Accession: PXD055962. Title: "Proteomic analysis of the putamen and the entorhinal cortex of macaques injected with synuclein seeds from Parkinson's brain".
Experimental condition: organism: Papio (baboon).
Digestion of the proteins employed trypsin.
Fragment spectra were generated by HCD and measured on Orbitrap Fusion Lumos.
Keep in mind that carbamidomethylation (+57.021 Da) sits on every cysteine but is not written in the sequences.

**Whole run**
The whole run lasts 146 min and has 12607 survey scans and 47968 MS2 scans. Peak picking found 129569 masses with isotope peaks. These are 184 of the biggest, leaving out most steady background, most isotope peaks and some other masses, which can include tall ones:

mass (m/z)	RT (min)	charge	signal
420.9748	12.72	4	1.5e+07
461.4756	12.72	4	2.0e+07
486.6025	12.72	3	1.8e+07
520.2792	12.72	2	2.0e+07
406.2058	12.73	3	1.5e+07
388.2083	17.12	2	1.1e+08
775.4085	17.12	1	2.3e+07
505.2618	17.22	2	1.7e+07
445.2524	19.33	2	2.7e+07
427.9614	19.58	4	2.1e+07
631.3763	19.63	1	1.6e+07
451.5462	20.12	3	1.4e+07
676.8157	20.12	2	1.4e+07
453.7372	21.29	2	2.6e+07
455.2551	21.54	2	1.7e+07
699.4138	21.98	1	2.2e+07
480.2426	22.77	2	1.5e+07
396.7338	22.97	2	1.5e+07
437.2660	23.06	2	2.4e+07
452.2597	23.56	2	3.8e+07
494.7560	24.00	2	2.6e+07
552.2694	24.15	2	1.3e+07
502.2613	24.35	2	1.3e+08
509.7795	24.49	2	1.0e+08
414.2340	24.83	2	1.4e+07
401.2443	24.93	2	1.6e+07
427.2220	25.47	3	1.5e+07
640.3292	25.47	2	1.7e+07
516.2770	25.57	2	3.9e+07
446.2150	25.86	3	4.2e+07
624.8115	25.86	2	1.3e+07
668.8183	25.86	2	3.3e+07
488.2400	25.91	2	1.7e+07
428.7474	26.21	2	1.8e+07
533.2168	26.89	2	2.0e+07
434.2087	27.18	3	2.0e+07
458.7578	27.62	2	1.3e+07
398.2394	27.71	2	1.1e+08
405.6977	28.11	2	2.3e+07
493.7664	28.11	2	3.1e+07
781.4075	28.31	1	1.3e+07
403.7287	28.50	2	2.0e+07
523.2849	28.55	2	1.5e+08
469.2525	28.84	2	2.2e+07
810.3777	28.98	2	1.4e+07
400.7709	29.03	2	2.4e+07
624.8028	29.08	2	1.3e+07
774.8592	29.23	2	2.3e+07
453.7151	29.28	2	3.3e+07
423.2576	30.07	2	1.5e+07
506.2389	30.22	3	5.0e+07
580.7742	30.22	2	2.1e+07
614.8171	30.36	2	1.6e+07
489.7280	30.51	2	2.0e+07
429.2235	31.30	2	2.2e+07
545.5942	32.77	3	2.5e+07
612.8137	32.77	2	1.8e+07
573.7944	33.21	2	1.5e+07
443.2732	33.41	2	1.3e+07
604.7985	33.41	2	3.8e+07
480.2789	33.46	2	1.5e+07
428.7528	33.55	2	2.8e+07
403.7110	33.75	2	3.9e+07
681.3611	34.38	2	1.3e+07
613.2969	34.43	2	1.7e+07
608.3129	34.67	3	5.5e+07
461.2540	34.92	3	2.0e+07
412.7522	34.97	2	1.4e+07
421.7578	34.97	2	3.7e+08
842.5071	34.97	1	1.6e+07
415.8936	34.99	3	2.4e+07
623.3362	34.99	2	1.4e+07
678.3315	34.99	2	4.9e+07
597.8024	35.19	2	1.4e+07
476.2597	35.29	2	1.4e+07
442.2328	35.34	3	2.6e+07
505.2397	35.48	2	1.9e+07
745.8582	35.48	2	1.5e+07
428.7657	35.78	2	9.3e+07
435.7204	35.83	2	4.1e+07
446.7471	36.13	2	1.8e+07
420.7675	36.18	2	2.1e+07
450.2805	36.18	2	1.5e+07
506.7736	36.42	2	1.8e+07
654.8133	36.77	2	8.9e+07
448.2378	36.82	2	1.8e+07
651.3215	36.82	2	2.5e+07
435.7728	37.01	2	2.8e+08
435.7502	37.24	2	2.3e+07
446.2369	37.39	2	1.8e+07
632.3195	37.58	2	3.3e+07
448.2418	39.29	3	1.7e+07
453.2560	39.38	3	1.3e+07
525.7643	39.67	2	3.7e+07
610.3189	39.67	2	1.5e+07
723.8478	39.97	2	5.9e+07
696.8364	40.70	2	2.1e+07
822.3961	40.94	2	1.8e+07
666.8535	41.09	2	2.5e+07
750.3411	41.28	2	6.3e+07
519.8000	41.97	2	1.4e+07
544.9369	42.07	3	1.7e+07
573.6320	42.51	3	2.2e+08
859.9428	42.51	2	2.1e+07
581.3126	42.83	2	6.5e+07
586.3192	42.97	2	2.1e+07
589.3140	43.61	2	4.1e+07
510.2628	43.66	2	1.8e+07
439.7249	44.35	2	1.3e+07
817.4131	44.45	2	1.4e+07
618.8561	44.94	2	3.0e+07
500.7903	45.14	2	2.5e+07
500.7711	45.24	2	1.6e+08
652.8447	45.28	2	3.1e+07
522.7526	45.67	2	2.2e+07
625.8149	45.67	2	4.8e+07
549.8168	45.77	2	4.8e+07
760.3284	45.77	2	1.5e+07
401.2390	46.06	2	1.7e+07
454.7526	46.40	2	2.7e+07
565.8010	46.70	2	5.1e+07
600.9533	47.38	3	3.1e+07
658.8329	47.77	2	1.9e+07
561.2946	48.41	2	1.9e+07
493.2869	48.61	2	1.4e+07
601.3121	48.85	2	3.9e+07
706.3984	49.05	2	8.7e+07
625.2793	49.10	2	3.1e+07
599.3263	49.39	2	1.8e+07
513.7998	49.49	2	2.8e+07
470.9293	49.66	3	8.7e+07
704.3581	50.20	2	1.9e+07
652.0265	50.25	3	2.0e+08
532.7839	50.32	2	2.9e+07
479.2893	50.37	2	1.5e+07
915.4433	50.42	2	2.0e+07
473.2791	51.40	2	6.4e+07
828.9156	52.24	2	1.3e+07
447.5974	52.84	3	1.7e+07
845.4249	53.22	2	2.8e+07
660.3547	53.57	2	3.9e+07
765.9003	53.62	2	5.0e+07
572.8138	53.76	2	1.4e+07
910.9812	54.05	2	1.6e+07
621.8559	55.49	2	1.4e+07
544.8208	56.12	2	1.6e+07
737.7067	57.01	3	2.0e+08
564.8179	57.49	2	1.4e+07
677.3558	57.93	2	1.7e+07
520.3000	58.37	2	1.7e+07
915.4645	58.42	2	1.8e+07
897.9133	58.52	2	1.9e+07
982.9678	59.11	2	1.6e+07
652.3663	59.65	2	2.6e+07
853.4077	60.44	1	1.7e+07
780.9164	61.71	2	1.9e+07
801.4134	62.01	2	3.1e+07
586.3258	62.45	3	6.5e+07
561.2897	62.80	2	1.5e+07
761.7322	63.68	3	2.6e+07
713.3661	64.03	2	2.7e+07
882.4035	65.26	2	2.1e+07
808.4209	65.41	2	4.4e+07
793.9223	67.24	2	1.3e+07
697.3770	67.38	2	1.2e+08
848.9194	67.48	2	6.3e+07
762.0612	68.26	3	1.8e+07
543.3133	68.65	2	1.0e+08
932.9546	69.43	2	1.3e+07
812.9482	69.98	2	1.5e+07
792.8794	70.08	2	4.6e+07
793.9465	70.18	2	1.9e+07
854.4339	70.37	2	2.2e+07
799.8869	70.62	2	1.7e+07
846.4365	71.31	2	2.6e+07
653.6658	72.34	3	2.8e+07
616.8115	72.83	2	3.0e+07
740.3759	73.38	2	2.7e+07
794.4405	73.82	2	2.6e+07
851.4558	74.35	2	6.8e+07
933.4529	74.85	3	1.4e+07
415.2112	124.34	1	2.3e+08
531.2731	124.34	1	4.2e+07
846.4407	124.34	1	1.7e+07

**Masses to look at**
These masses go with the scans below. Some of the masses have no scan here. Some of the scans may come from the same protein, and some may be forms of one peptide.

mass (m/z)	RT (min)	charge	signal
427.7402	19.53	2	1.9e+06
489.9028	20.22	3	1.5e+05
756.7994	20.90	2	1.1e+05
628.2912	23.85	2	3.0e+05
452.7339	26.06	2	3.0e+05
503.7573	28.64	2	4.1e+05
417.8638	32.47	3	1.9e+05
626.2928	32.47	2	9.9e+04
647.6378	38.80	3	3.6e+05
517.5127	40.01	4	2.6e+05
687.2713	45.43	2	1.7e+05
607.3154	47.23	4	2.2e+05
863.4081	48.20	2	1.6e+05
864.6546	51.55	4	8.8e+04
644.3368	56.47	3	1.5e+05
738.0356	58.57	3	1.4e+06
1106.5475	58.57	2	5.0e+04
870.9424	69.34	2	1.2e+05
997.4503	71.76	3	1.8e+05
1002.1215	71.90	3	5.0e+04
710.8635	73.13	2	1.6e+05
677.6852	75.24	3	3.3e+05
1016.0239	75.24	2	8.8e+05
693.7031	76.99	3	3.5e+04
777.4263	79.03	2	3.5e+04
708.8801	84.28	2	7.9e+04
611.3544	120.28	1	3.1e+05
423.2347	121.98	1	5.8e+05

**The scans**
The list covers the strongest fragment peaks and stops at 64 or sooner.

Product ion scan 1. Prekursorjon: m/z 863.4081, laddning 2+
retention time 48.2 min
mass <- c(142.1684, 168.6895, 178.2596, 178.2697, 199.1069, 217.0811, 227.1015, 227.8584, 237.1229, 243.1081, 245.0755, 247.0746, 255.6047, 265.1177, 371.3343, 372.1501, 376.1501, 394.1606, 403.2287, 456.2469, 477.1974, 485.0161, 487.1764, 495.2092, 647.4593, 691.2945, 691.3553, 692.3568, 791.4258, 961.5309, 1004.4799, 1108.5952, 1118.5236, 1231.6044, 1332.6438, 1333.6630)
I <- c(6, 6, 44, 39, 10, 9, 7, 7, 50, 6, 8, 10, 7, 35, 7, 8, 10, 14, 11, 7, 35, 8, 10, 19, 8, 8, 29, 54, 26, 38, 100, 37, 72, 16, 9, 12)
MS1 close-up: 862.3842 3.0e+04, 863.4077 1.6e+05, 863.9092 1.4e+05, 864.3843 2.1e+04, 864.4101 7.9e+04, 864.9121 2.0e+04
Best match: TYETINPTDGSVICR
Match probability: 0.90
Source protein: 10-formyltetrahydrofolate dehydrogenase (ALDH1L1, A0A096N9E1, Papio anubis)
Fragment annotation: {"1004.4799": "y9", "1118.5236": "y10", "237.1229": "a2", "265.1177": "b2", "477.1974": "b4-H2O", "691.3553": "y6", "495.2092": "b4", "1231.6044": "y11", "394.1606": "b3", "376.1501": "b3-H2O", "199.1069": "int PT", "217.0811": "int TD", "1332.6438": "y12"}

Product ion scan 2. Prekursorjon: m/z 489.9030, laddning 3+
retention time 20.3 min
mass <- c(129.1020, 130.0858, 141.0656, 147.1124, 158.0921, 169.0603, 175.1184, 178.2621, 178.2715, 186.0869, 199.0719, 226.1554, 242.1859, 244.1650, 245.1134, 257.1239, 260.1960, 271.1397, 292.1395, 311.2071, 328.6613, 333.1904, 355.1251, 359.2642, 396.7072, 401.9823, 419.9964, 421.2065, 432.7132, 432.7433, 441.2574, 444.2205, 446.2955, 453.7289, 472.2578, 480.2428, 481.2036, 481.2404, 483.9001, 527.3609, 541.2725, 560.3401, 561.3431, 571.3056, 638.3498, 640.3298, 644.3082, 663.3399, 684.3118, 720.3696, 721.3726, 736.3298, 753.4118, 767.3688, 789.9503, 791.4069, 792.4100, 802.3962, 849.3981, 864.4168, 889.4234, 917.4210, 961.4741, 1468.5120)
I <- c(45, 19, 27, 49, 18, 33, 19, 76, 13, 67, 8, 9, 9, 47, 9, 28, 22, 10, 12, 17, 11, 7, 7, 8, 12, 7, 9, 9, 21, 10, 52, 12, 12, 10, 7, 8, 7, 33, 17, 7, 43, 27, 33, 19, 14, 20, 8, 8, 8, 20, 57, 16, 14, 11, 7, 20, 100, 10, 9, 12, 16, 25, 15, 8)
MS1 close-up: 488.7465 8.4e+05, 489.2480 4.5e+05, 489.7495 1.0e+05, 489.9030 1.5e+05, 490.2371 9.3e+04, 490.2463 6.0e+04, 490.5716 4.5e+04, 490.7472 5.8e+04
Best match: QSPGHPPPEPGPDR
Match probability: 0.90
Source protein: cAMP-dependent protein kinase type II-alpha regulatory subunit (PRKAR2A, A0A096N538, Papio anubis)
Fragment annotation: {"541.2725": "y5", "481.2404": "y9++", "432.7132": "y8++", "175.1184": "y1", "158.0921": "y1-NH3", "483.9001": "p-H2O+++", "961.4741": "y9", "444.2205": "y4", "864.4168": "y8", "767.3688": "y7", "271.1397": "y5++", "245.1134": "b5-H2O++", "199.0719": "b2-NH3", "684.3118": "b7-NH3"}
Probable co-eluting peptide: ANACNSVIK, 2+, precursor 488.75. Ions: y1 147.1124, b2 186.0869, b3 257.1239, y2 260.1960, y3 359.2642, y4 446.2955, y5 560.3401, y6 720.3696, y7 791.4069

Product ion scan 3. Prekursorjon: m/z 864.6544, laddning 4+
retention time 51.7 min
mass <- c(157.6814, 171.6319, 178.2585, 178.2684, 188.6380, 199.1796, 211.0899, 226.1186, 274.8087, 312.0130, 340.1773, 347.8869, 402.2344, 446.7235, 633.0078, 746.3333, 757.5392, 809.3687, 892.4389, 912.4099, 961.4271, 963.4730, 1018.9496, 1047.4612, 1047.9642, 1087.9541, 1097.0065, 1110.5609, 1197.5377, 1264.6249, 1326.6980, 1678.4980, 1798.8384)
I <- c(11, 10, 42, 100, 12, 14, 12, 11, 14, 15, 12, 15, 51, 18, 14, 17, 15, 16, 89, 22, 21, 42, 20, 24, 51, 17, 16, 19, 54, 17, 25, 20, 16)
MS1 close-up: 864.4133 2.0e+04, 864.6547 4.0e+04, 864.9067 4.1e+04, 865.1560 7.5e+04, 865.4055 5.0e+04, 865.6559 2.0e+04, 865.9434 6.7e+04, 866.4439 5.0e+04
Best match: LESLSAESHRPPGDCGEVN(deam)GVSGGVAPSVEAFDK
Match probability: 0.80
Next best: something unlisted (0.20)
Source protein: Adenylyl cyclase-associated protein (CAP2, A0A096NL41, Papio anubis), if the peptide is right
Fragment annotation: {"892.4389": "y8", "1197.5377": "b24++", "1047.9642": "y21++", "963.4730": "y9", "1047.4612": "b20++", "961.4271": "b18++", "1018.9496": "b19++", "1110.5609": "b10", "446.7235": "y8++", "1097.0065": "b21++"}

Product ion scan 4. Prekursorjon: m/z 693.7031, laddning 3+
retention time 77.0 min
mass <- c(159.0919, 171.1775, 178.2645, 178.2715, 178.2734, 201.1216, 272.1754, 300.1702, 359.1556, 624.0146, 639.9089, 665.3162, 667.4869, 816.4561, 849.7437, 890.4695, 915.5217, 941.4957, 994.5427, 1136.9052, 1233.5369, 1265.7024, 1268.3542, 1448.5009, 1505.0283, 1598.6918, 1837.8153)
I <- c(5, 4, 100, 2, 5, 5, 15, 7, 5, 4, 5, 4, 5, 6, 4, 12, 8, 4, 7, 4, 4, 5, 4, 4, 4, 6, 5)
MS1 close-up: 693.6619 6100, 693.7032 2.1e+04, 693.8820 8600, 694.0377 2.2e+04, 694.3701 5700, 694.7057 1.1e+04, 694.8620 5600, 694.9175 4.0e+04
Best match: WIAQDLSGLTGLLDQHGVR
Match probability: 0.60
Next best: something unlisted (0.40)
Source protein: Prostamide/prostaglandin F synthase (A0A096N689, Papio anubis), if the peptide is right
Fragment annotation: {"272.1754": "a2", "890.4695": "y17++", "994.5427": "y9", "300.1702": "b2", "159.0919": "W immonium", "1265.7024": "y12"}

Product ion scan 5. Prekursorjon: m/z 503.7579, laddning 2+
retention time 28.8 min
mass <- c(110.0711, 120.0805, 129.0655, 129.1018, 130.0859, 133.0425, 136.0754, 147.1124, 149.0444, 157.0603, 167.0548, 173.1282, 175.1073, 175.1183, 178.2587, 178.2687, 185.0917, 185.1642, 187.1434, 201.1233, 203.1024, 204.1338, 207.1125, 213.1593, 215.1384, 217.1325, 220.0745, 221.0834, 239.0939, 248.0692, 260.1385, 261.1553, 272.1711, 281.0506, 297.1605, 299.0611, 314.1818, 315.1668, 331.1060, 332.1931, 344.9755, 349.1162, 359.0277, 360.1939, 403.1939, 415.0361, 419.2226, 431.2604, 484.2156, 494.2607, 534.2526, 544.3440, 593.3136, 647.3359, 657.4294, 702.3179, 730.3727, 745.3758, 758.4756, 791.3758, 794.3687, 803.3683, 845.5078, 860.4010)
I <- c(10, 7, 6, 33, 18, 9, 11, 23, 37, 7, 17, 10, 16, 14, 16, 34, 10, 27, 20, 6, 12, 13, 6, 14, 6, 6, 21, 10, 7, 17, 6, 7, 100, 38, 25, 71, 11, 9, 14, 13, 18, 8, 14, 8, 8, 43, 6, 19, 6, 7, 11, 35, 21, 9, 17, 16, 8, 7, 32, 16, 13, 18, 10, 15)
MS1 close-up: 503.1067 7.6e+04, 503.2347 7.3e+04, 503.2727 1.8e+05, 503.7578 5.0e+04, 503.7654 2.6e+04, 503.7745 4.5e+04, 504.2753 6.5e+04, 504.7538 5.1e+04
Best match: YLHNFQGK
Match probability: 0.95
Source protein: Histone acetyltransferase (KAT7, A0A8I5NLF8, Papio anubis)
Fragment annotation: {"129.1018": "y1-H2O", "297.1605": "y5++", "147.1124": "y1", "593.3136": "y5", "803.3683": "b6", "130.0859": "y1-NH3", "860.4010": "b7", "332.1931": "y3", "204.1338": "y2", "314.1818": "y3-H2O", "136.0754": "Y immonium", "110.0711": "H immonium", "315.1668": "y3-NH3", "730.3727": "y6", "120.0805": "F immonium"}
Probable co-eluting peptide: CSTILVQGK, 2+, precursor 503.27. Ions: b2 248.0692, b3 349.1162, y4 431.2604, y5 544.3440, y6 657.4294, y7 758.4756, y8 845.5078

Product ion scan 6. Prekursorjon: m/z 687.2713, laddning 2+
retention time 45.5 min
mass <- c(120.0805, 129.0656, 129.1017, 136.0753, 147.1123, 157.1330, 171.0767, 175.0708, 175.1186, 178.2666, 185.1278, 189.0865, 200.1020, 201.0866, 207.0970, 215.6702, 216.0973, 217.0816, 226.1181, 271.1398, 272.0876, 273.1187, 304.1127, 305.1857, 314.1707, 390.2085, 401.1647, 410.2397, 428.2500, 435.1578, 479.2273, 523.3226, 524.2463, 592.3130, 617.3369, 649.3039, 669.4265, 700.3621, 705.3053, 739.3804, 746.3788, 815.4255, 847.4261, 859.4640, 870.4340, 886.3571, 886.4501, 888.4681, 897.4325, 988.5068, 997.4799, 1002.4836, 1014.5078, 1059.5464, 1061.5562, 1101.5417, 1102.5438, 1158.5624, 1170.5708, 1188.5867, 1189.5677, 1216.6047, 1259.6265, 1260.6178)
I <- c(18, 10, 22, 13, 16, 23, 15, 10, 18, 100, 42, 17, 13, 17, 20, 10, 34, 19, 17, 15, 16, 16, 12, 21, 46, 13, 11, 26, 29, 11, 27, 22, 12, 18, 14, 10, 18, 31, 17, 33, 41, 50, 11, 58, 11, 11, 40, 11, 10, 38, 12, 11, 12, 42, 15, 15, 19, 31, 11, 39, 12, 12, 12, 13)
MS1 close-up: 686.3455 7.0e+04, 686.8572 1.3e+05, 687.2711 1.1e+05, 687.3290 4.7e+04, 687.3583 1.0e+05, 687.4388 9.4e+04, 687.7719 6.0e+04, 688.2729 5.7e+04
Best match: not identified

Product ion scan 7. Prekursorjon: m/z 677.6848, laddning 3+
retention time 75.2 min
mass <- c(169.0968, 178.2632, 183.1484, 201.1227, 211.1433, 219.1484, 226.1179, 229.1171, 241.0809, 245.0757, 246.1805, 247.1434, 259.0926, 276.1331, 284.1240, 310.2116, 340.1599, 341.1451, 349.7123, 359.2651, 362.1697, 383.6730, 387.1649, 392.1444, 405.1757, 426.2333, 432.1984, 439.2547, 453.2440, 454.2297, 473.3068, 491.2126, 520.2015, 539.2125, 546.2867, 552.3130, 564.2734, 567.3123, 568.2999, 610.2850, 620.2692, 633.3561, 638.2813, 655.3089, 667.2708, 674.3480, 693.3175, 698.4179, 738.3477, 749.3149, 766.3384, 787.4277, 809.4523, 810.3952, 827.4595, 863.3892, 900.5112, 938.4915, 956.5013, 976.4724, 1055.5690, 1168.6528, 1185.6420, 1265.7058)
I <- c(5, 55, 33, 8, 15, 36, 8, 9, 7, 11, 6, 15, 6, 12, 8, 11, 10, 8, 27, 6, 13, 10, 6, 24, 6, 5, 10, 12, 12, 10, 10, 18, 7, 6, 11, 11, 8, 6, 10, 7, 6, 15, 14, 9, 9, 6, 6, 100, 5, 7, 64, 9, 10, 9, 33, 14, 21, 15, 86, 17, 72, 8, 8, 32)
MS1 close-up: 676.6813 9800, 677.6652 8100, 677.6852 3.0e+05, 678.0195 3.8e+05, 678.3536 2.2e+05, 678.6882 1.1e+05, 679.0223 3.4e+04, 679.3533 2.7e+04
Best match: VFDEFQPLVEEPQNLVK
Match probability: 0.99
Source protein: Albumin (ALB, A0A096MVE5, Papio anubis)
Fragment annotation: {"698.4179": "y6", "956.5013": "y8", "1055.5690": "y9", "766.3384": "b6", "219.1484": "a2", "827.4595": "y7", "183.1484": "int PL-CO", "1265.7058": "y11", "349.7123": "y6++", "392.1444": "int FDE", "491.2126": "b4", "976.4724": "b8", "211.1433": "int PL", "247.1434": "b2", "633.3561": "y11++", "938.4915": "y8-H2O", "863.3892": "b7", "638.2813": "b5", "362.1697": "b3", "276.1331": "int FQ", "453.2440": "int PQNL", "439.2547": "int PLVE", "245.0757": "int DE", "552.3130": "int PQNLV", "310.2116": "int PLV", "340.1599": "int PQN", "568.2999": "int PLVEE", "809.4523": "y7-H2O", "473.3068": "y4", "229.1171": "int VE", "201.1227": "int VE-CO", "1168.6528": "y10", "226.1179": "int QP", "749.3149": "b6-NH3", "520.2015": "int DEFQ", "610.2850": "a5", "241.0809": "int EE-H2O", "539.2125": "int FDEF", "405.1757": "int EFQ", "387.1649": "int EFQ-H2O", "246.1805": "y2", "259.0926": "int EE", "620.2692": "b5-H2O", "359.2651": "y3", "738.3477": "a6"}

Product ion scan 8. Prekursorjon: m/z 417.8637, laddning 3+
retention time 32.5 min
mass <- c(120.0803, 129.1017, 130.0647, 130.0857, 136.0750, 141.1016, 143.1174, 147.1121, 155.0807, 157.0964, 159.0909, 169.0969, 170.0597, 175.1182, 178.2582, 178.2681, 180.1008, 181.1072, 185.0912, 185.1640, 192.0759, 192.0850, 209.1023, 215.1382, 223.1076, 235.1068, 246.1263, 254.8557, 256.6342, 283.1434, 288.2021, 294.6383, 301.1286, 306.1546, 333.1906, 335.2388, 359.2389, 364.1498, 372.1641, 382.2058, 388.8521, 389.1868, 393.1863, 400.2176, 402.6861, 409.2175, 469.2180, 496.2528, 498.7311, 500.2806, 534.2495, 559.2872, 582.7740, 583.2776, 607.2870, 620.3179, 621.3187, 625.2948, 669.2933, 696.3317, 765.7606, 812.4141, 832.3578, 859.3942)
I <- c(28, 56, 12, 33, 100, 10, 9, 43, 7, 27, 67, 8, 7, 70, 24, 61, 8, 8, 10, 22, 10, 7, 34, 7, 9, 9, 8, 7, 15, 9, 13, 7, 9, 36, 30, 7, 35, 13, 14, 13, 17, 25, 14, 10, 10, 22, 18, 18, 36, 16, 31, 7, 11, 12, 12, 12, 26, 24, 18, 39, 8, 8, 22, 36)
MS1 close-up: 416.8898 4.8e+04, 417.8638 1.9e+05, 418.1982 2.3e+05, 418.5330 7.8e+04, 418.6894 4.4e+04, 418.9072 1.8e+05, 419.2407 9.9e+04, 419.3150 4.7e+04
Best match: SPAHYAEYWK
Match probability: 0.99
Source protein: Enoyl-CoA delta isomerase 1, mitochondrial (ECI1, A0A8I5N556, Papio anubis)
Fragment annotation: {"136.0750": "Y immonium", "159.0909": "W immonium", "129.1017": "y1-H2O", "147.1121": "y1", "696.3317": "y5", "306.1546": "int PAH", "498.7311": "y7++", "859.3942": "y6", "130.0857": "y1-NH3", "534.2495": "y8++", "333.1906": "y2", "157.0964": "a2", "625.2948": "y4", "496.2528": "y3", "469.2180": "int PAHY", "669.2933": "int PAHYAE", "388.8521": "y9+++", "393.1863": "b4", "372.1641": "int AHY", "364.1498": "int YAE", "607.2870": "y4-H2O", "583.2776": "y9++ isotope", "582.7740": "y9++", "185.0912": "b2"}

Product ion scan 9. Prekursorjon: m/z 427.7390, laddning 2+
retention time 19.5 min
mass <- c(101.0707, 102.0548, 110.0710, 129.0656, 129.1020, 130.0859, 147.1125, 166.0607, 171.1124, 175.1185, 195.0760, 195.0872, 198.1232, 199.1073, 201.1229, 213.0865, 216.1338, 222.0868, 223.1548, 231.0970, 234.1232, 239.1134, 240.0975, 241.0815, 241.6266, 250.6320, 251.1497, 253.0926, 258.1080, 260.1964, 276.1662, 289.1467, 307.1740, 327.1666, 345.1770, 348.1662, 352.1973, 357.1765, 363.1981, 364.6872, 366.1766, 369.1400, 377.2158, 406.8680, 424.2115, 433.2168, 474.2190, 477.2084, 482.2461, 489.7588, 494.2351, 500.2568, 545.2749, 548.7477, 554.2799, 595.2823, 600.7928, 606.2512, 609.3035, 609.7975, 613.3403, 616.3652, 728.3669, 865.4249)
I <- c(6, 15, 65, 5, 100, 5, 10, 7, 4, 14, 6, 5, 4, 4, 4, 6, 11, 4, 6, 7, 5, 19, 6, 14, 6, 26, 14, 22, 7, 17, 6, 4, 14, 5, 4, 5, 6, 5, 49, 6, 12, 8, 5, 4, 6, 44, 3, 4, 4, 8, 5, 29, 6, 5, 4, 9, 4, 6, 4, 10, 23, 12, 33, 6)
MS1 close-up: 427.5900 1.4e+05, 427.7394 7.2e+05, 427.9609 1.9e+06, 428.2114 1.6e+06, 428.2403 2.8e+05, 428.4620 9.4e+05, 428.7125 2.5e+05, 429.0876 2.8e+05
Best match: THLQDLK
Match probability: 0.99
Source protein: Neuronal-specific septin-3 (A0A2I3MWG7, Papio anubis)
Fragment annotation: {"129.1020": "y1-H2O", "110.0710": "H immonium", "239.1134": "b2", "260.1964": "y2", "616.3652": "y5", "147.1125": "y1", "595.2823": "b5", "352.1973": "b3", "101.0707": "Q immonium", "130.0859": "y1-NH3", "377.2158": "y6++"}
Probable co-eluting peptide: SKEEQELHDIHSTR, 4+, precursor 427.96. Ions: y1 175.1185, b2 216.1338, y2 276.1662, b3 345.1770, y3 363.1981, b4 474.2190, y4 500.2568, y5 613.3403, y6 728.3669, y7 865.4249

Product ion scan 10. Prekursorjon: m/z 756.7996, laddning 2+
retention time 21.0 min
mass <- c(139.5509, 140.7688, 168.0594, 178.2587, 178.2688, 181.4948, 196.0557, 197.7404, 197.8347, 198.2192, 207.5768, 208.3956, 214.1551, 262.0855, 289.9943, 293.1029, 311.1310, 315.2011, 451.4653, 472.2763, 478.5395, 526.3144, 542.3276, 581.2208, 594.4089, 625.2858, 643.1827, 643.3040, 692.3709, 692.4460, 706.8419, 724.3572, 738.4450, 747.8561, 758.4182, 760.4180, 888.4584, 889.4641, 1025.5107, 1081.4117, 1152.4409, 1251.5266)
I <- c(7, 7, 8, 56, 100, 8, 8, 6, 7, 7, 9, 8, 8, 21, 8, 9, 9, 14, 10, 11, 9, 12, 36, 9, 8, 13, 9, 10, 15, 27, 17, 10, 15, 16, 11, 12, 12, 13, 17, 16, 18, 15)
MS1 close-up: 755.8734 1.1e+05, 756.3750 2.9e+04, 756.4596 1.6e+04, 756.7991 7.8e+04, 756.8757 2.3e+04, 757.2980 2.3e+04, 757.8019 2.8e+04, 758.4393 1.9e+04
Best match: none found

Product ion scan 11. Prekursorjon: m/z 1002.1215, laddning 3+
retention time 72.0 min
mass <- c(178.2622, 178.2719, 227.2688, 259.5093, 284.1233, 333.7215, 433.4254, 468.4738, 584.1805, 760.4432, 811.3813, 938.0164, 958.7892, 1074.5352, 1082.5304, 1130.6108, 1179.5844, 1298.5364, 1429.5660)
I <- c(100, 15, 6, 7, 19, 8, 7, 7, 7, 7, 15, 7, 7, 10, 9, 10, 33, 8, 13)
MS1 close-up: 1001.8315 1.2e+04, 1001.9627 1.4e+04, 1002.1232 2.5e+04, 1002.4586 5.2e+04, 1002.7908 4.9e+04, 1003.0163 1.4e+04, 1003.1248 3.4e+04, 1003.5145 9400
Best match: SHCLAEVEND(me)EMPADLPSLAADYVESK
Match probability: 0.10
Next best: SHCLAE(me)VENDEMPADLPSLAADYVESK (0.10); SHCLAEVENDE(me)MPADLPSLAADYVESK (0.10); SHCLAEVE(me)NDEMPADLPSLAADYVESK (0.10); something unlisted (0.60)
Positional isomers that this scan does not fully resolve.
Source protein: Albumin (ALB, A0A096MVE5, Papio anubis), if the peptide is right
Fragment annotation (top candidate): {"1179.5844": "y11", "284.1233": "int PAD", "811.3813": "y7", "1429.5660": "b12", "1082.5304": "y10", "1298.5364": "b11"}

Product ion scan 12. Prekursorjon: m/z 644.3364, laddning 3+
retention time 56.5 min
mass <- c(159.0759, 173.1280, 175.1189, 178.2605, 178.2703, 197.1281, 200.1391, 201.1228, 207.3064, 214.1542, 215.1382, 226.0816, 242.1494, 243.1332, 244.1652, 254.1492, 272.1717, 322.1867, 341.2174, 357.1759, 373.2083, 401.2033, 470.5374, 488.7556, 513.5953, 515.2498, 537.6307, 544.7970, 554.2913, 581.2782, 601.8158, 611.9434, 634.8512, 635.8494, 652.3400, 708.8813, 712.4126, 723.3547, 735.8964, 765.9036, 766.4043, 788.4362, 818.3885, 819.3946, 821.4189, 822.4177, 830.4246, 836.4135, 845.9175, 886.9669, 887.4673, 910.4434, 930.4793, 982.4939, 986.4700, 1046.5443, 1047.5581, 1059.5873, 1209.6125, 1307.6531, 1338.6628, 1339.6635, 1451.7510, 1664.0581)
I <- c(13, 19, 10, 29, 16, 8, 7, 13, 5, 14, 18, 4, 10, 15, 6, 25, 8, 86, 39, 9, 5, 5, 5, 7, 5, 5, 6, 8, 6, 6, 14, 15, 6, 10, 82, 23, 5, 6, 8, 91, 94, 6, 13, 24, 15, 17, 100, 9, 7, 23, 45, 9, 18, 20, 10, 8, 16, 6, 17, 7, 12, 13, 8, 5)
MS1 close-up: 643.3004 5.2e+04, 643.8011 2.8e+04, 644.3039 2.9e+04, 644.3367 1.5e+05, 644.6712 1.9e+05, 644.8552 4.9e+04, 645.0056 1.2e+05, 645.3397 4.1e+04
Best match: ASLENITNLRPVGEDFR
Match probability: 0.99
Source protein: CXXC motif containing zinc binding protein (CZIB, A0A096N0W1, Papio anubis)
Fragment annotation: {"830.4246": "y14++", "766.4043": "y13++ isotope", "765.9036": "y13++", "322.1867": "y2", "652.3400": "y11++", "887.4673": "y15++ isotope", "254.1492": "b3-H2O", "819.3946": "y7", "886.9669": "y15++", "708.8813": "y12++", "173.1280": "int SL-CO", "930.4793": "y16++", "215.1382": "int IT", "821.4189": "y14-H2O++", "243.1332": "int LE", "601.8158": "y10++", "201.1228": "int SL", "159.0759": "b2", "175.1189": "y1", "357.1759": "int LEN", "197.1281": "int PV", "544.7970": "y9++", "244.1652": "a3", "373.2083": "a4", "401.2033": "b4", "515.2498": "b5"}

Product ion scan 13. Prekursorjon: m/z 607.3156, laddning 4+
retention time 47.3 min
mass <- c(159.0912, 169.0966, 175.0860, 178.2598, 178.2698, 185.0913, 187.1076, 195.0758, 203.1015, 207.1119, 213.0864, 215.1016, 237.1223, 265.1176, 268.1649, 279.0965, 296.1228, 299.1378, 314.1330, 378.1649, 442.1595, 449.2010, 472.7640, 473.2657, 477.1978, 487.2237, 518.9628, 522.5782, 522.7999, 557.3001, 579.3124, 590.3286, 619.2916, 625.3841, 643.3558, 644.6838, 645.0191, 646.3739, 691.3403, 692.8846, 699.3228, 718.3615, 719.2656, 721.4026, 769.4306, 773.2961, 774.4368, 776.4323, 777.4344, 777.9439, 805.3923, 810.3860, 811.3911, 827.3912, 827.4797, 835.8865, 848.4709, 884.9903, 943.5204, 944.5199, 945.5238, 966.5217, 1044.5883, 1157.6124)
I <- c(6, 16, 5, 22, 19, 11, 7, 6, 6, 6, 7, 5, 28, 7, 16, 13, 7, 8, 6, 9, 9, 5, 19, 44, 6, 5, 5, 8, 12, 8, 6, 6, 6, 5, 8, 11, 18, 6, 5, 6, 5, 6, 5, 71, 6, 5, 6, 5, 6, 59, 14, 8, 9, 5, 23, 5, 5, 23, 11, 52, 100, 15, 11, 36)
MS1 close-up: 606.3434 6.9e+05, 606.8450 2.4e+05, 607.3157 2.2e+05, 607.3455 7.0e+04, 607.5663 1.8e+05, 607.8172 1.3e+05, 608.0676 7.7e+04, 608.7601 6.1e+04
Best match: ETTYYDVLGVKPNATQEELKK
Match probability: 0.99
Source protein: DnaJ homolog subfamily A member 1 (DNAJA1, A0A2I3LLW0, Papio anubis)
Fragment annotation: {"721.4026": "y13++", "777.9439": "y14++", "1157.6124": "y10", "884.9903": "y16++", "827.4797": "y15++", "645.0191": "y17+++ isotope", "966.5217": "y17++", "644.6838": "y17+++", "378.1649": "int YDV", "442.1595": "int YYD", "643.3558": "y11++", "213.0864": "b2-H2O", "314.1330": "b3-H2O", "774.4368": "y6", "579.3124": "y10++", "692.8846": "y12++", "203.1015": "a2", "477.1978": "b4-H2O", "769.4306": "y14-NH3++", "590.3286": "y16+++", "646.3739": "y5", "773.2961": "b6", "518.9628": "y14+++"}

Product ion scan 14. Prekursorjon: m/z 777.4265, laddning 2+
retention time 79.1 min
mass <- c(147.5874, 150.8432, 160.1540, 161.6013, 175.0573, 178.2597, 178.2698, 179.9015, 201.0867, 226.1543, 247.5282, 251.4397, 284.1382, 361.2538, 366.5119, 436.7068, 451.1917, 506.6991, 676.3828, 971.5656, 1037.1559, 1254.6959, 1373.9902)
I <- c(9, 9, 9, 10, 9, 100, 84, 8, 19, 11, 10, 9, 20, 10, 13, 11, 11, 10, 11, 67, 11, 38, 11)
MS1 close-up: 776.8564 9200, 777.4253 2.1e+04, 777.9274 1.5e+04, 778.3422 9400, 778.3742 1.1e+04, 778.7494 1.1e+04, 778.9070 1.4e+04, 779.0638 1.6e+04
Best match: AEVPWPVVVASPFR
Match probability: 0.90
Source protein: Aldehyde dehydrogenase family 16 member A1 (ALDH16A1, A0A0A0MU60, Papio anubis)
Fragment annotation: {"971.5656": "y9", "1254.6959": "y11", "201.0867": "b2", "676.3828": "y6"}

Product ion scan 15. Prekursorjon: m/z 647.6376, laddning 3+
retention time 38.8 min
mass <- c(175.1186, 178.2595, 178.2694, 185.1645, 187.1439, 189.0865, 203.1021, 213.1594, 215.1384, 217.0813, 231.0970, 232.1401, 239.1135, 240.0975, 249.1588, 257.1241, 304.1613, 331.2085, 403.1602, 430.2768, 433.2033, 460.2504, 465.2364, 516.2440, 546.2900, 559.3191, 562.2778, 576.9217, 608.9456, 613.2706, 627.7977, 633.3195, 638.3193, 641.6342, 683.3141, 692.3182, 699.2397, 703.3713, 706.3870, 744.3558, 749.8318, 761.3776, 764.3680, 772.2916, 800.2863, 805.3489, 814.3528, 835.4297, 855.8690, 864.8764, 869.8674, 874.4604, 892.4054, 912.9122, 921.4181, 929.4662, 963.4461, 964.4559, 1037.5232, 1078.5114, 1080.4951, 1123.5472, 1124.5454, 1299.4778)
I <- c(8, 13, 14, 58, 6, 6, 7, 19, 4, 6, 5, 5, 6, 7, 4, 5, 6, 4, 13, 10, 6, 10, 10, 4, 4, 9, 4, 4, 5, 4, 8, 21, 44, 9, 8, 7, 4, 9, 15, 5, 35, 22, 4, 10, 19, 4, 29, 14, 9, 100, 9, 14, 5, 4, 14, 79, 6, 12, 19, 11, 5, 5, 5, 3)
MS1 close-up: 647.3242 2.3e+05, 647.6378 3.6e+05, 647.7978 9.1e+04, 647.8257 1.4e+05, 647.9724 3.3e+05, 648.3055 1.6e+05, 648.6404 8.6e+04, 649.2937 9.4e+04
Best match: VLTEDEMGHPETGDAIAR
Match probability: 0.99
Source protein: Farnesyl pyrophosphate synthase (FDPS, A0A2I3MV48, Papio anubis)
Fragment annotation: {"864.8764": "y16++", "929.4662": "y9", "185.1645": "a2", "749.8318": "y14++", "814.3528": "y15++", "213.1594": "b2", "921.4181": "y17++", "430.2768": "y4", "465.2364": "y9++", "703.3713": "y7", "641.6342": "p-H2O+++", "855.8690": "y16-H2O++", "627.7977": "y12++", "683.3141": "y13-H2O++", "175.1186": "y1", "692.3182": "y13++", "203.1021": "int TE-CO", "187.1439": "int LT-CO", "1124.5454": "y11 isotope", "1123.5472": "y11", "231.0970": "int TE", "805.3489": "y15-H2O++", "215.1384": "int LT", "562.2778": "y11++", "912.9122": "y17-NH3++", "576.9217": "y16+++"}

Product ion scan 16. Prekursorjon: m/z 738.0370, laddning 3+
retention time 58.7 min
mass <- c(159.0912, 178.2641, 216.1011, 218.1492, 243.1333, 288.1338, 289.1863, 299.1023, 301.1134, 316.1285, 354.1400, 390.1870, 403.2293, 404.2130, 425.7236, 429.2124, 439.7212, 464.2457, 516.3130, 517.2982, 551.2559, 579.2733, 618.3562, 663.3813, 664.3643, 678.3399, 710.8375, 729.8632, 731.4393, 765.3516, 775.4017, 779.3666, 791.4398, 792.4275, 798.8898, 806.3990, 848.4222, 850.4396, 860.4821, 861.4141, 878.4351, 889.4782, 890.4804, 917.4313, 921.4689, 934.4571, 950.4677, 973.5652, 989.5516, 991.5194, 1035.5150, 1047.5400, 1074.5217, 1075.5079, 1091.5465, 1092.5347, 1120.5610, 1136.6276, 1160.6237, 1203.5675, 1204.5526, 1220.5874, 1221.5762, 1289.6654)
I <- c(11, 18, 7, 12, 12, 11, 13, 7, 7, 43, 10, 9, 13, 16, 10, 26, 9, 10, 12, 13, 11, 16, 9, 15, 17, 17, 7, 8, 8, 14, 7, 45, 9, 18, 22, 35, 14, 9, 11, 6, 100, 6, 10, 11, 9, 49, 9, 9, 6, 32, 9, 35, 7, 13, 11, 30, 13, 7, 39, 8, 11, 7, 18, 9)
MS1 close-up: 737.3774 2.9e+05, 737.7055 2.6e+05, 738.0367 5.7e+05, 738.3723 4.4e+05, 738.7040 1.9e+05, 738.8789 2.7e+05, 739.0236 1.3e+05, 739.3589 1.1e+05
Best match: LGEHNIDVLEGNEQFINAAK isolated at M+1
Match probability: 0.90
Source protein: Trypsin (P00761, Sus scrofa), a common contaminant
Fragment annotation: {"878.4351": "b8", "779.3666": "b7", "991.5194": "b9", "663.3813": "y6", "403.2293": "y4", "1120.5610": "b10", "289.1863": "y3", "516.3130": "y5", "218.1492": "y2", "551.2559": "b5", "1091.5465": "y10", "791.4398": "y7", "390.1870": "b7++", "439.7212": "b8++", "850.4396": "a8", "1203.5675": "y11-NH3", "1074.5217": "y10-NH3", "710.8375": "b13++", "1220.5874": "y11", "301.1134": "int EGN", "861.4141": "b8-NH3"}
Probable co-eluting peptide: WELLQQVDTSTR, 2+, precursor 738.38. Ions: b2 316.1285, b3 429.2124, y4 464.2457, y5 579.2733, y6 678.3399, y7 806.3990, y8 934.4571, y9 1047.5400, y10 1160.6237, y11 1289.6654

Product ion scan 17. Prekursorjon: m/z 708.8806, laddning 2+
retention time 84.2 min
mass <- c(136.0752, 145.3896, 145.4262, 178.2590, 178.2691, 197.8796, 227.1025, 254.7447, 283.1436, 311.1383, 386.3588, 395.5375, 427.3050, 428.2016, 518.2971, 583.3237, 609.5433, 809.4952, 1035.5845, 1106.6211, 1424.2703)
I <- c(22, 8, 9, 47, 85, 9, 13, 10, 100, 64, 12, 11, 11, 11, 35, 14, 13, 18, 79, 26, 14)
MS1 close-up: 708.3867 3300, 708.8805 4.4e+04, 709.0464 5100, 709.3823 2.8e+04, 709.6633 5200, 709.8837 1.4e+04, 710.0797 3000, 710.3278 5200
Best match: FYAPELLFFAAK
Match probability: 0.90
Source protein: Albumin (ALB, A0A096MVE5, Papio anubis)
Fragment annotation: {"283.1436": "a2", "1035.5845": "y9", "311.1383": "b2", "518.2971": "y9++", "1106.6211": "y10", "136.0752": "Y immonium", "809.4952": "y7", "583.3237": "y5", "227.1025": "int PE"}

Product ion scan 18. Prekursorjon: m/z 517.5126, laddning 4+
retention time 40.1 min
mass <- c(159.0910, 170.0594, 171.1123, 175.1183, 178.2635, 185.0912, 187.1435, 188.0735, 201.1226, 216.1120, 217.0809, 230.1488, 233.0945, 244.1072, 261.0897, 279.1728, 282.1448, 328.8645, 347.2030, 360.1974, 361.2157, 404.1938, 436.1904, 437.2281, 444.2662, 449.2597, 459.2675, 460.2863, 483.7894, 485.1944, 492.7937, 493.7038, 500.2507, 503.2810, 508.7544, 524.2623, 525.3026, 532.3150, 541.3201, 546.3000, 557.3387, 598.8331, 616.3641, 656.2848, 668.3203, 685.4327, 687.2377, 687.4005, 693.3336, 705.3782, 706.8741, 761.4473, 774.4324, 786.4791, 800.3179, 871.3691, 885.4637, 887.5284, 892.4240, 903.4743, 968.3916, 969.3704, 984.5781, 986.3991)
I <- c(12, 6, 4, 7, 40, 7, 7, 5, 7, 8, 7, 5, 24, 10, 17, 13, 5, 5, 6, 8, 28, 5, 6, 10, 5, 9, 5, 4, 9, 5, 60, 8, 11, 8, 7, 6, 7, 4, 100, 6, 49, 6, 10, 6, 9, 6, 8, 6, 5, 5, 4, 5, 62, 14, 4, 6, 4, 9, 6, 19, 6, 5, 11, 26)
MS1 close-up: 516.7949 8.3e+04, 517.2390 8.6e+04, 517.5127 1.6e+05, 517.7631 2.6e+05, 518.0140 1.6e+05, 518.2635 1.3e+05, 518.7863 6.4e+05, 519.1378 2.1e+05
Best match: WLHSMTDDPPTTKPLTAR
Match probability: 0.99
Source protein: NADH dehydrogenase [ubiquinone] 1 alpha subcomplex subunit 12 (NDUFA12, A0A096N2Y0, Papio anubis)
Fragment annotation: {"541.3201": "y10++", "492.7937": "y9++", "557.3387": "y5", "361.2157": "y10+++", "986.3991": "b8", "233.0945": "int MT", "786.4791": "y7", "279.1728": "y5++", "159.0910": "W immonium", "984.5781": "y9", "437.2281": "b3", "887.5284": "y8", "483.7894": "y9-H2O++", "493.7038": "b8++", "217.0809": "int TD", "525.3026": "int PPTTK", "175.1183": "y1", "871.3691": "b7", "524.2623": "b4", "685.4327": "y6", "968.3916": "b8-H2O", "347.2030": "y3", "436.1904": "b7++", "598.8331": "y11++", "230.1488": "int TK", "328.8645": "y9+++", "444.2662": "y8++", "460.2863": "y4", "532.3150": "y10-H2O++", "706.8741": "y13++"}
Probable co-eluting peptide: MESALDQLK, 2+, precursor 517.76. Ions: b2 261.0897, y4 503.2810, y5 616.3641, y6 687.4005, y7 774.4324, y8 903.4743

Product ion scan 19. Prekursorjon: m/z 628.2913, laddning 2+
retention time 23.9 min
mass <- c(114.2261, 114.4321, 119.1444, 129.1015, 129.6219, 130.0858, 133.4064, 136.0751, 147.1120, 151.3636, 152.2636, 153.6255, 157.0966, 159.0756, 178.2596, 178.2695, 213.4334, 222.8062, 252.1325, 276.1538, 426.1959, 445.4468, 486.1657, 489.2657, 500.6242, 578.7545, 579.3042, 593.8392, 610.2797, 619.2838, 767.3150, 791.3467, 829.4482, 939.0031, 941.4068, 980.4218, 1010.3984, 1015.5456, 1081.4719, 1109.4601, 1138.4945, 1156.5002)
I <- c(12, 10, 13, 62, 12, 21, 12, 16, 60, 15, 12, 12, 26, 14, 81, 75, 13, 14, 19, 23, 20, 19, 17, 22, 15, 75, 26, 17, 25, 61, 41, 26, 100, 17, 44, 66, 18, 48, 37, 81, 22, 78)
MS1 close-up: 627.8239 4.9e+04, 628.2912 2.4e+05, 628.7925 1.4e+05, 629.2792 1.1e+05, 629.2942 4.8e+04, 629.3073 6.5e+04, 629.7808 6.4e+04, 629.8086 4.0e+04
Best match: VGGTSDVEVNEK with a sodium ion in place of a proton (+21.982 Da) (unlocalised)
Match probability: 0.90
Source protein: 60 kDa heat shock protein, mitochondrial (A0A2I3MCE5, Papio anubis)
Fragment annotation: {"1109.4601": "b11", "1156.5002": "y11", "578.7545": "y11++", "980.4218": "b10", "129.1015": "a2", "619.2838": "p-H2O++", "147.1120": "y1", "941.4068": "y8", "767.3150": "b8", "1081.4719": "y10-H2O", "157.0966": "b2", "276.1538": "y2", "1138.4945": "y11-H2O", "489.2657": "y4", "130.0858": "y1-NH3", "159.0756": "int GT"}

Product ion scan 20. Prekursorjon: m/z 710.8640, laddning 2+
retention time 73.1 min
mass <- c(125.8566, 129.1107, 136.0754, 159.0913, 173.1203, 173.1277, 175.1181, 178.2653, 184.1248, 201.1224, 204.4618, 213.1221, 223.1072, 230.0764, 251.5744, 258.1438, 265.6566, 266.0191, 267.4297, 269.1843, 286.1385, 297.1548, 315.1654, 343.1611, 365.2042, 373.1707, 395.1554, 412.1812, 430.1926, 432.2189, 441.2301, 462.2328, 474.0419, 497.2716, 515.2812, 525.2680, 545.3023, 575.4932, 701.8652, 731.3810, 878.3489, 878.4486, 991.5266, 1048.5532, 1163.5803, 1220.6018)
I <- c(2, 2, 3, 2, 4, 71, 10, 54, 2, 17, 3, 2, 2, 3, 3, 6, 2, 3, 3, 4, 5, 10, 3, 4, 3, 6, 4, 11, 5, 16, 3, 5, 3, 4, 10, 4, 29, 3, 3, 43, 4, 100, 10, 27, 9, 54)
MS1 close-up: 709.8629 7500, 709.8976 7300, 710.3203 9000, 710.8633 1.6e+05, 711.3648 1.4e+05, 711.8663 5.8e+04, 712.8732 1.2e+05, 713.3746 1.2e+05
Best match: SLGDGIFWIQER
Match probability: 0.99
Source protein: Acyl-coenzyme A thioesterase MBLAC2 (MBLAC2, A0A096N277, Papio anubis)
Fragment annotation: {"878.4486": "y6", "173.1277": "a2", "1220.6018": "y10", "731.3810": "y5", "545.3023": "y4", "1048.5532": "y8", "201.1224": "b2", "432.2189": "y3", "412.1812": "b5-H2O", "175.1181": "y1", "991.5266": "y7", "1163.5803": "y9", "373.1707": "b4", "258.1438": "b3", "430.1926": "b5", "286.1385": "int LGD", "525.2680": "b6-H2O", "343.1611": "int LGDG", "230.0764": "int GDG", "159.0913": "W immonium"}

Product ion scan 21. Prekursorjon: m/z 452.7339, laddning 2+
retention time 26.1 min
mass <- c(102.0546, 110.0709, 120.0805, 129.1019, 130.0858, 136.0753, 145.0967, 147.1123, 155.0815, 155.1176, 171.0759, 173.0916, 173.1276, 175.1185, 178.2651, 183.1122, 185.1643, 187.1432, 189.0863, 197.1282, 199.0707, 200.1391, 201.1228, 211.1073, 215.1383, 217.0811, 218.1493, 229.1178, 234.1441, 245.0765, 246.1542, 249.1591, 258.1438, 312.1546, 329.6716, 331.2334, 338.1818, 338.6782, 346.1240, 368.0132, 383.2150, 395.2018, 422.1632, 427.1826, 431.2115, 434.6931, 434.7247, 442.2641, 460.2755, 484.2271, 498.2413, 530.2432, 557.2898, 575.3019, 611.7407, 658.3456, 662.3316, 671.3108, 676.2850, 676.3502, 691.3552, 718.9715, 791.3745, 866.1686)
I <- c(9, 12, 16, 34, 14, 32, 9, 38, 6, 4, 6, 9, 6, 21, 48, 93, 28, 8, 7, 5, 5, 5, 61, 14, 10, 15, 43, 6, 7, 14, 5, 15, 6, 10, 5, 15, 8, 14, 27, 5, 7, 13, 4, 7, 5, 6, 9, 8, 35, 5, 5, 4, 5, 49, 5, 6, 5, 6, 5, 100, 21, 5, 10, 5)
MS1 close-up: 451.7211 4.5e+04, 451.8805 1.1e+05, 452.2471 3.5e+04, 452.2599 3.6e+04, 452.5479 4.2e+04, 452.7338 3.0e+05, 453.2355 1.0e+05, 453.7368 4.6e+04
Best match: EVTDEIAK
Match probability: 0.99
Source protein: Tryptophan--tRNA ligase, cytoplasmic (WARS1, A0A096NJR9, Papio anubis)
Fragment annotation: {"676.3502": "y6", "201.1228": "a2", "575.3019": "y5", "218.1493": "y2", "147.1123": "y1", "460.2755": "y4", "129.1019": "y1-H2O", "346.1240": "int TDE", "331.2334": "y3", "217.0811": "int TD", "130.0858": "y1-NH3", "211.1073": "b2-H2O", "245.0765": "int DE", "338.6782": "y6++", "312.1546": "b3-H2O", "102.0546": "a1", "442.2641": "y4-H2O", "427.1826": "b4-H2O", "189.0863": "int TD-CO", "658.3456": "y6-H2O", "229.1178": "b2", "329.6716": "y6-H2O++", "557.2898": "y5-H2O", "199.0707": "int TD-H2O", "200.1391": "y2-H2O"}

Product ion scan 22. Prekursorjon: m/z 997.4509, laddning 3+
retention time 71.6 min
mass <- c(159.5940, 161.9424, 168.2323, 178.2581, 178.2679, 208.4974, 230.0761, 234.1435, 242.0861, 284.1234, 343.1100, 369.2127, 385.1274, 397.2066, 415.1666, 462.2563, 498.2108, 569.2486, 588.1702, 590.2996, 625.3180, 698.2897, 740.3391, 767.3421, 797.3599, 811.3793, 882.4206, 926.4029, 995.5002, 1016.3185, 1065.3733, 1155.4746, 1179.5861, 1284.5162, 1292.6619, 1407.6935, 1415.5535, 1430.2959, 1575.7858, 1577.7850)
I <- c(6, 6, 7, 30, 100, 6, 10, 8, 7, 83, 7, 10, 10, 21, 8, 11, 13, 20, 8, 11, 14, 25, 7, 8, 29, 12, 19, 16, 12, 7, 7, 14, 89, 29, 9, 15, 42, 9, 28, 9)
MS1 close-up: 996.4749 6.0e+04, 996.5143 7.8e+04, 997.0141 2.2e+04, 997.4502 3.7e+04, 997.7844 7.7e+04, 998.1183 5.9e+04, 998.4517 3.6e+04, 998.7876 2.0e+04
Best match: SHCLAEVENDEMPADLPSLAADYVESK
Match probability: 0.99
Source protein: Albumin (ALB, A0A096MVE5, Papio anubis)
Fragment annotation: {"1179.5861": "y11", "284.1234": "int PAD", "1415.5535": "b12", "797.3599": "b7", "1284.5162": "b11", "1575.7858": "y15", "698.2897": "b6", "397.2066": "int PADL", "569.2486": "b5", "882.4206": "y8", "926.4029": "b8", "1407.6935": "y13", "1155.4746": "b10", "625.3180": "y5", "498.2108": "b4", "811.3793": "y7", "995.5002": "y9", "462.2563": "y4", "590.2996": "y11++", "230.0761": "int ND", "385.1274": "b3", "369.2127": "int PSLA", "1292.6619": "y12", "234.1435": "y2", "415.1666": "int MPAD", "740.3391": "y6"}

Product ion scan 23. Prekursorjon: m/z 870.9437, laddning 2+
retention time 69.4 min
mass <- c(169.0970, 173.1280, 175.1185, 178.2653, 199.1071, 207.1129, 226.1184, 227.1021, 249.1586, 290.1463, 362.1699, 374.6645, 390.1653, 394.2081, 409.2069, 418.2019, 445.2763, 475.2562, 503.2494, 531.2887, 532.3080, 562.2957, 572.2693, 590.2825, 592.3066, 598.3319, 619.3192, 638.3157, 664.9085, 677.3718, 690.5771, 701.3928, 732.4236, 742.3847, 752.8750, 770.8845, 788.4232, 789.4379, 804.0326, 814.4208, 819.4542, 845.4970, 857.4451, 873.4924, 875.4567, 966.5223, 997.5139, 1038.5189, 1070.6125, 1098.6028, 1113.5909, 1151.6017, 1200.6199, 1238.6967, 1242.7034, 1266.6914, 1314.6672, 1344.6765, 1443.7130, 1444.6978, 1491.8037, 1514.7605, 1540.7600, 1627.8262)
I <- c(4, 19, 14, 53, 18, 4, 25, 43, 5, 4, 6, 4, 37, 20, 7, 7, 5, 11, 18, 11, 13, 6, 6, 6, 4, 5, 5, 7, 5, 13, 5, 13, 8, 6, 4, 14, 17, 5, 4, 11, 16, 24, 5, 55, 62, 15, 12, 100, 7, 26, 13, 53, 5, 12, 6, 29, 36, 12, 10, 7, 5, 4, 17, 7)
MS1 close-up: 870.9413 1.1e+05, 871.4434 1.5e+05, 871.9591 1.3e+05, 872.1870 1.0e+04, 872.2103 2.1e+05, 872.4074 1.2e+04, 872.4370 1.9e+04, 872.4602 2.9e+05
Best match: SLPEYLYSSGLLQDR
Match probability: 0.99
Source protein: Acyl-coenzyme A thioesterase MBLAC2 (MBLAC2, A0A096N277, Papio anubis)
Fragment annotation: {"1038.5189": "y9", "875.4567": "y8", "1151.6017": "y10", "390.1653": "int PEY", "1314.6672": "y11", "173.1280": "a2", "503.2494": "int LPEY", "1540.7600": "y13", "788.4232": "y7", "770.8845": "y13++", "175.1185": "y1", "701.3928": "y6", "531.2887": "y4", "1443.7130": "y12", "409.2069": "b4-H2O", "418.2019": "y3", "590.2825": "b5", "572.2693": "b5-H2O", "857.4451": "y8-H2O", "290.1463": "y2"}

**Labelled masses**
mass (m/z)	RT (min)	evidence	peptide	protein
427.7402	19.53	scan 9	THLQDLK	Neuronal-specific septin-3 (A0A2I3MWG7)
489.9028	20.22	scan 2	QSPGHPPPEPGPDR	PRKAR2A
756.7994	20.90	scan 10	unknown	-
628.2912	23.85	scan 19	VGGTSDVEVNEK and a sodium ion in place of a proton (+21.982 Da), position not fixed by the fragments	60 kDa heat shock protein, mitochondrial (A0A2I3MCE5)
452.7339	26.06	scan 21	EVTDEIAK	WARS1
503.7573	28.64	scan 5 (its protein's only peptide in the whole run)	YLHNFQGK	KAT7 (rests on one peptide)
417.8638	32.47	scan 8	SPAHYAEYWK	ECI1
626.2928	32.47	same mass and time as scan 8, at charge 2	SPAHYAEYWK	ECI1
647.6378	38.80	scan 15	VLTEDEMGHPETGDAIAR	FDPS
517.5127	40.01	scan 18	WLHSMTDDPPTTKPLTAR	NDUFA12
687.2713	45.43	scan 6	unknown	-
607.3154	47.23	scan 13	ETTYYDVLGVKPNATQEELKK	DNAJA1
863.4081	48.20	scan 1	TYETINPTDGSVICR	ALDH1L1
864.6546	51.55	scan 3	LESLSAESHRPPGDCGEVN(deam)GVSGGVAPSVEAFDK (uncertain)	CAP2, if the peptide is right
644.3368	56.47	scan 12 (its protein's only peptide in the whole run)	ASLENITNLRPVGEDFR	CZIB (rests on one peptide)
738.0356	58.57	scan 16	LGEHNIDVLEGNEQFINAAK isolated at M+1	Trypsin (P00761) of Sus scrofa, a contaminant
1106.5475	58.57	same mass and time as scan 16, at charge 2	LGEHNIDVLEGNEQFINAAK isolated at M+1	Trypsin (P00761) of Sus scrofa, a contaminant
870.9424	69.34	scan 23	SLPEYLYSSGLLQDR	MBLAC2
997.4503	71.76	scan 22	SHCLAEVENDEMPADLPSLAADYVESK	ALB
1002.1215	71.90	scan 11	SHCLAEVEND(me)EMPADLPSLAADYVESK (only a guess)	ALB, if the peptide is right
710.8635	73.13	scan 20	SLGDGIFWIQER	MBLAC2
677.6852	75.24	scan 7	VFDEFQPLVEEPQNLVK	ALB
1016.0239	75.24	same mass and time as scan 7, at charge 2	VFDEFQPLVEEPQNLVK	ALB
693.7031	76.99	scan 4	WIAQDLSGLTGLLDQHGVR (uncertain)	Prostamide/prostaglandin F synthase (A0A096N689), if the peptide is right
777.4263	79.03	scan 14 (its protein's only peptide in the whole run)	AEVPWPVVVASPFR	ALDH16A1 (rests on one peptide)
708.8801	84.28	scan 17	FYAPELLFFAAK	ALB
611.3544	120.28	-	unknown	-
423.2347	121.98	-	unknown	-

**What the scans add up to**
- Scans 7, 17 and 22: 3 peptides of Albumin (ALB, A0A096MVE5, Papio anubis). These scans cover residues 173-184, 311-337 and 397-413 of its 608 residues. Scan 11 may belong here too.
- Scans 20 and 23: 2 peptides of Acyl-coenzyme A thioesterase MBLAC2 (MBLAC2, A0A096N277, Papio anubis). These scans cover residues 11-22 and 52-66 of its 279 residues.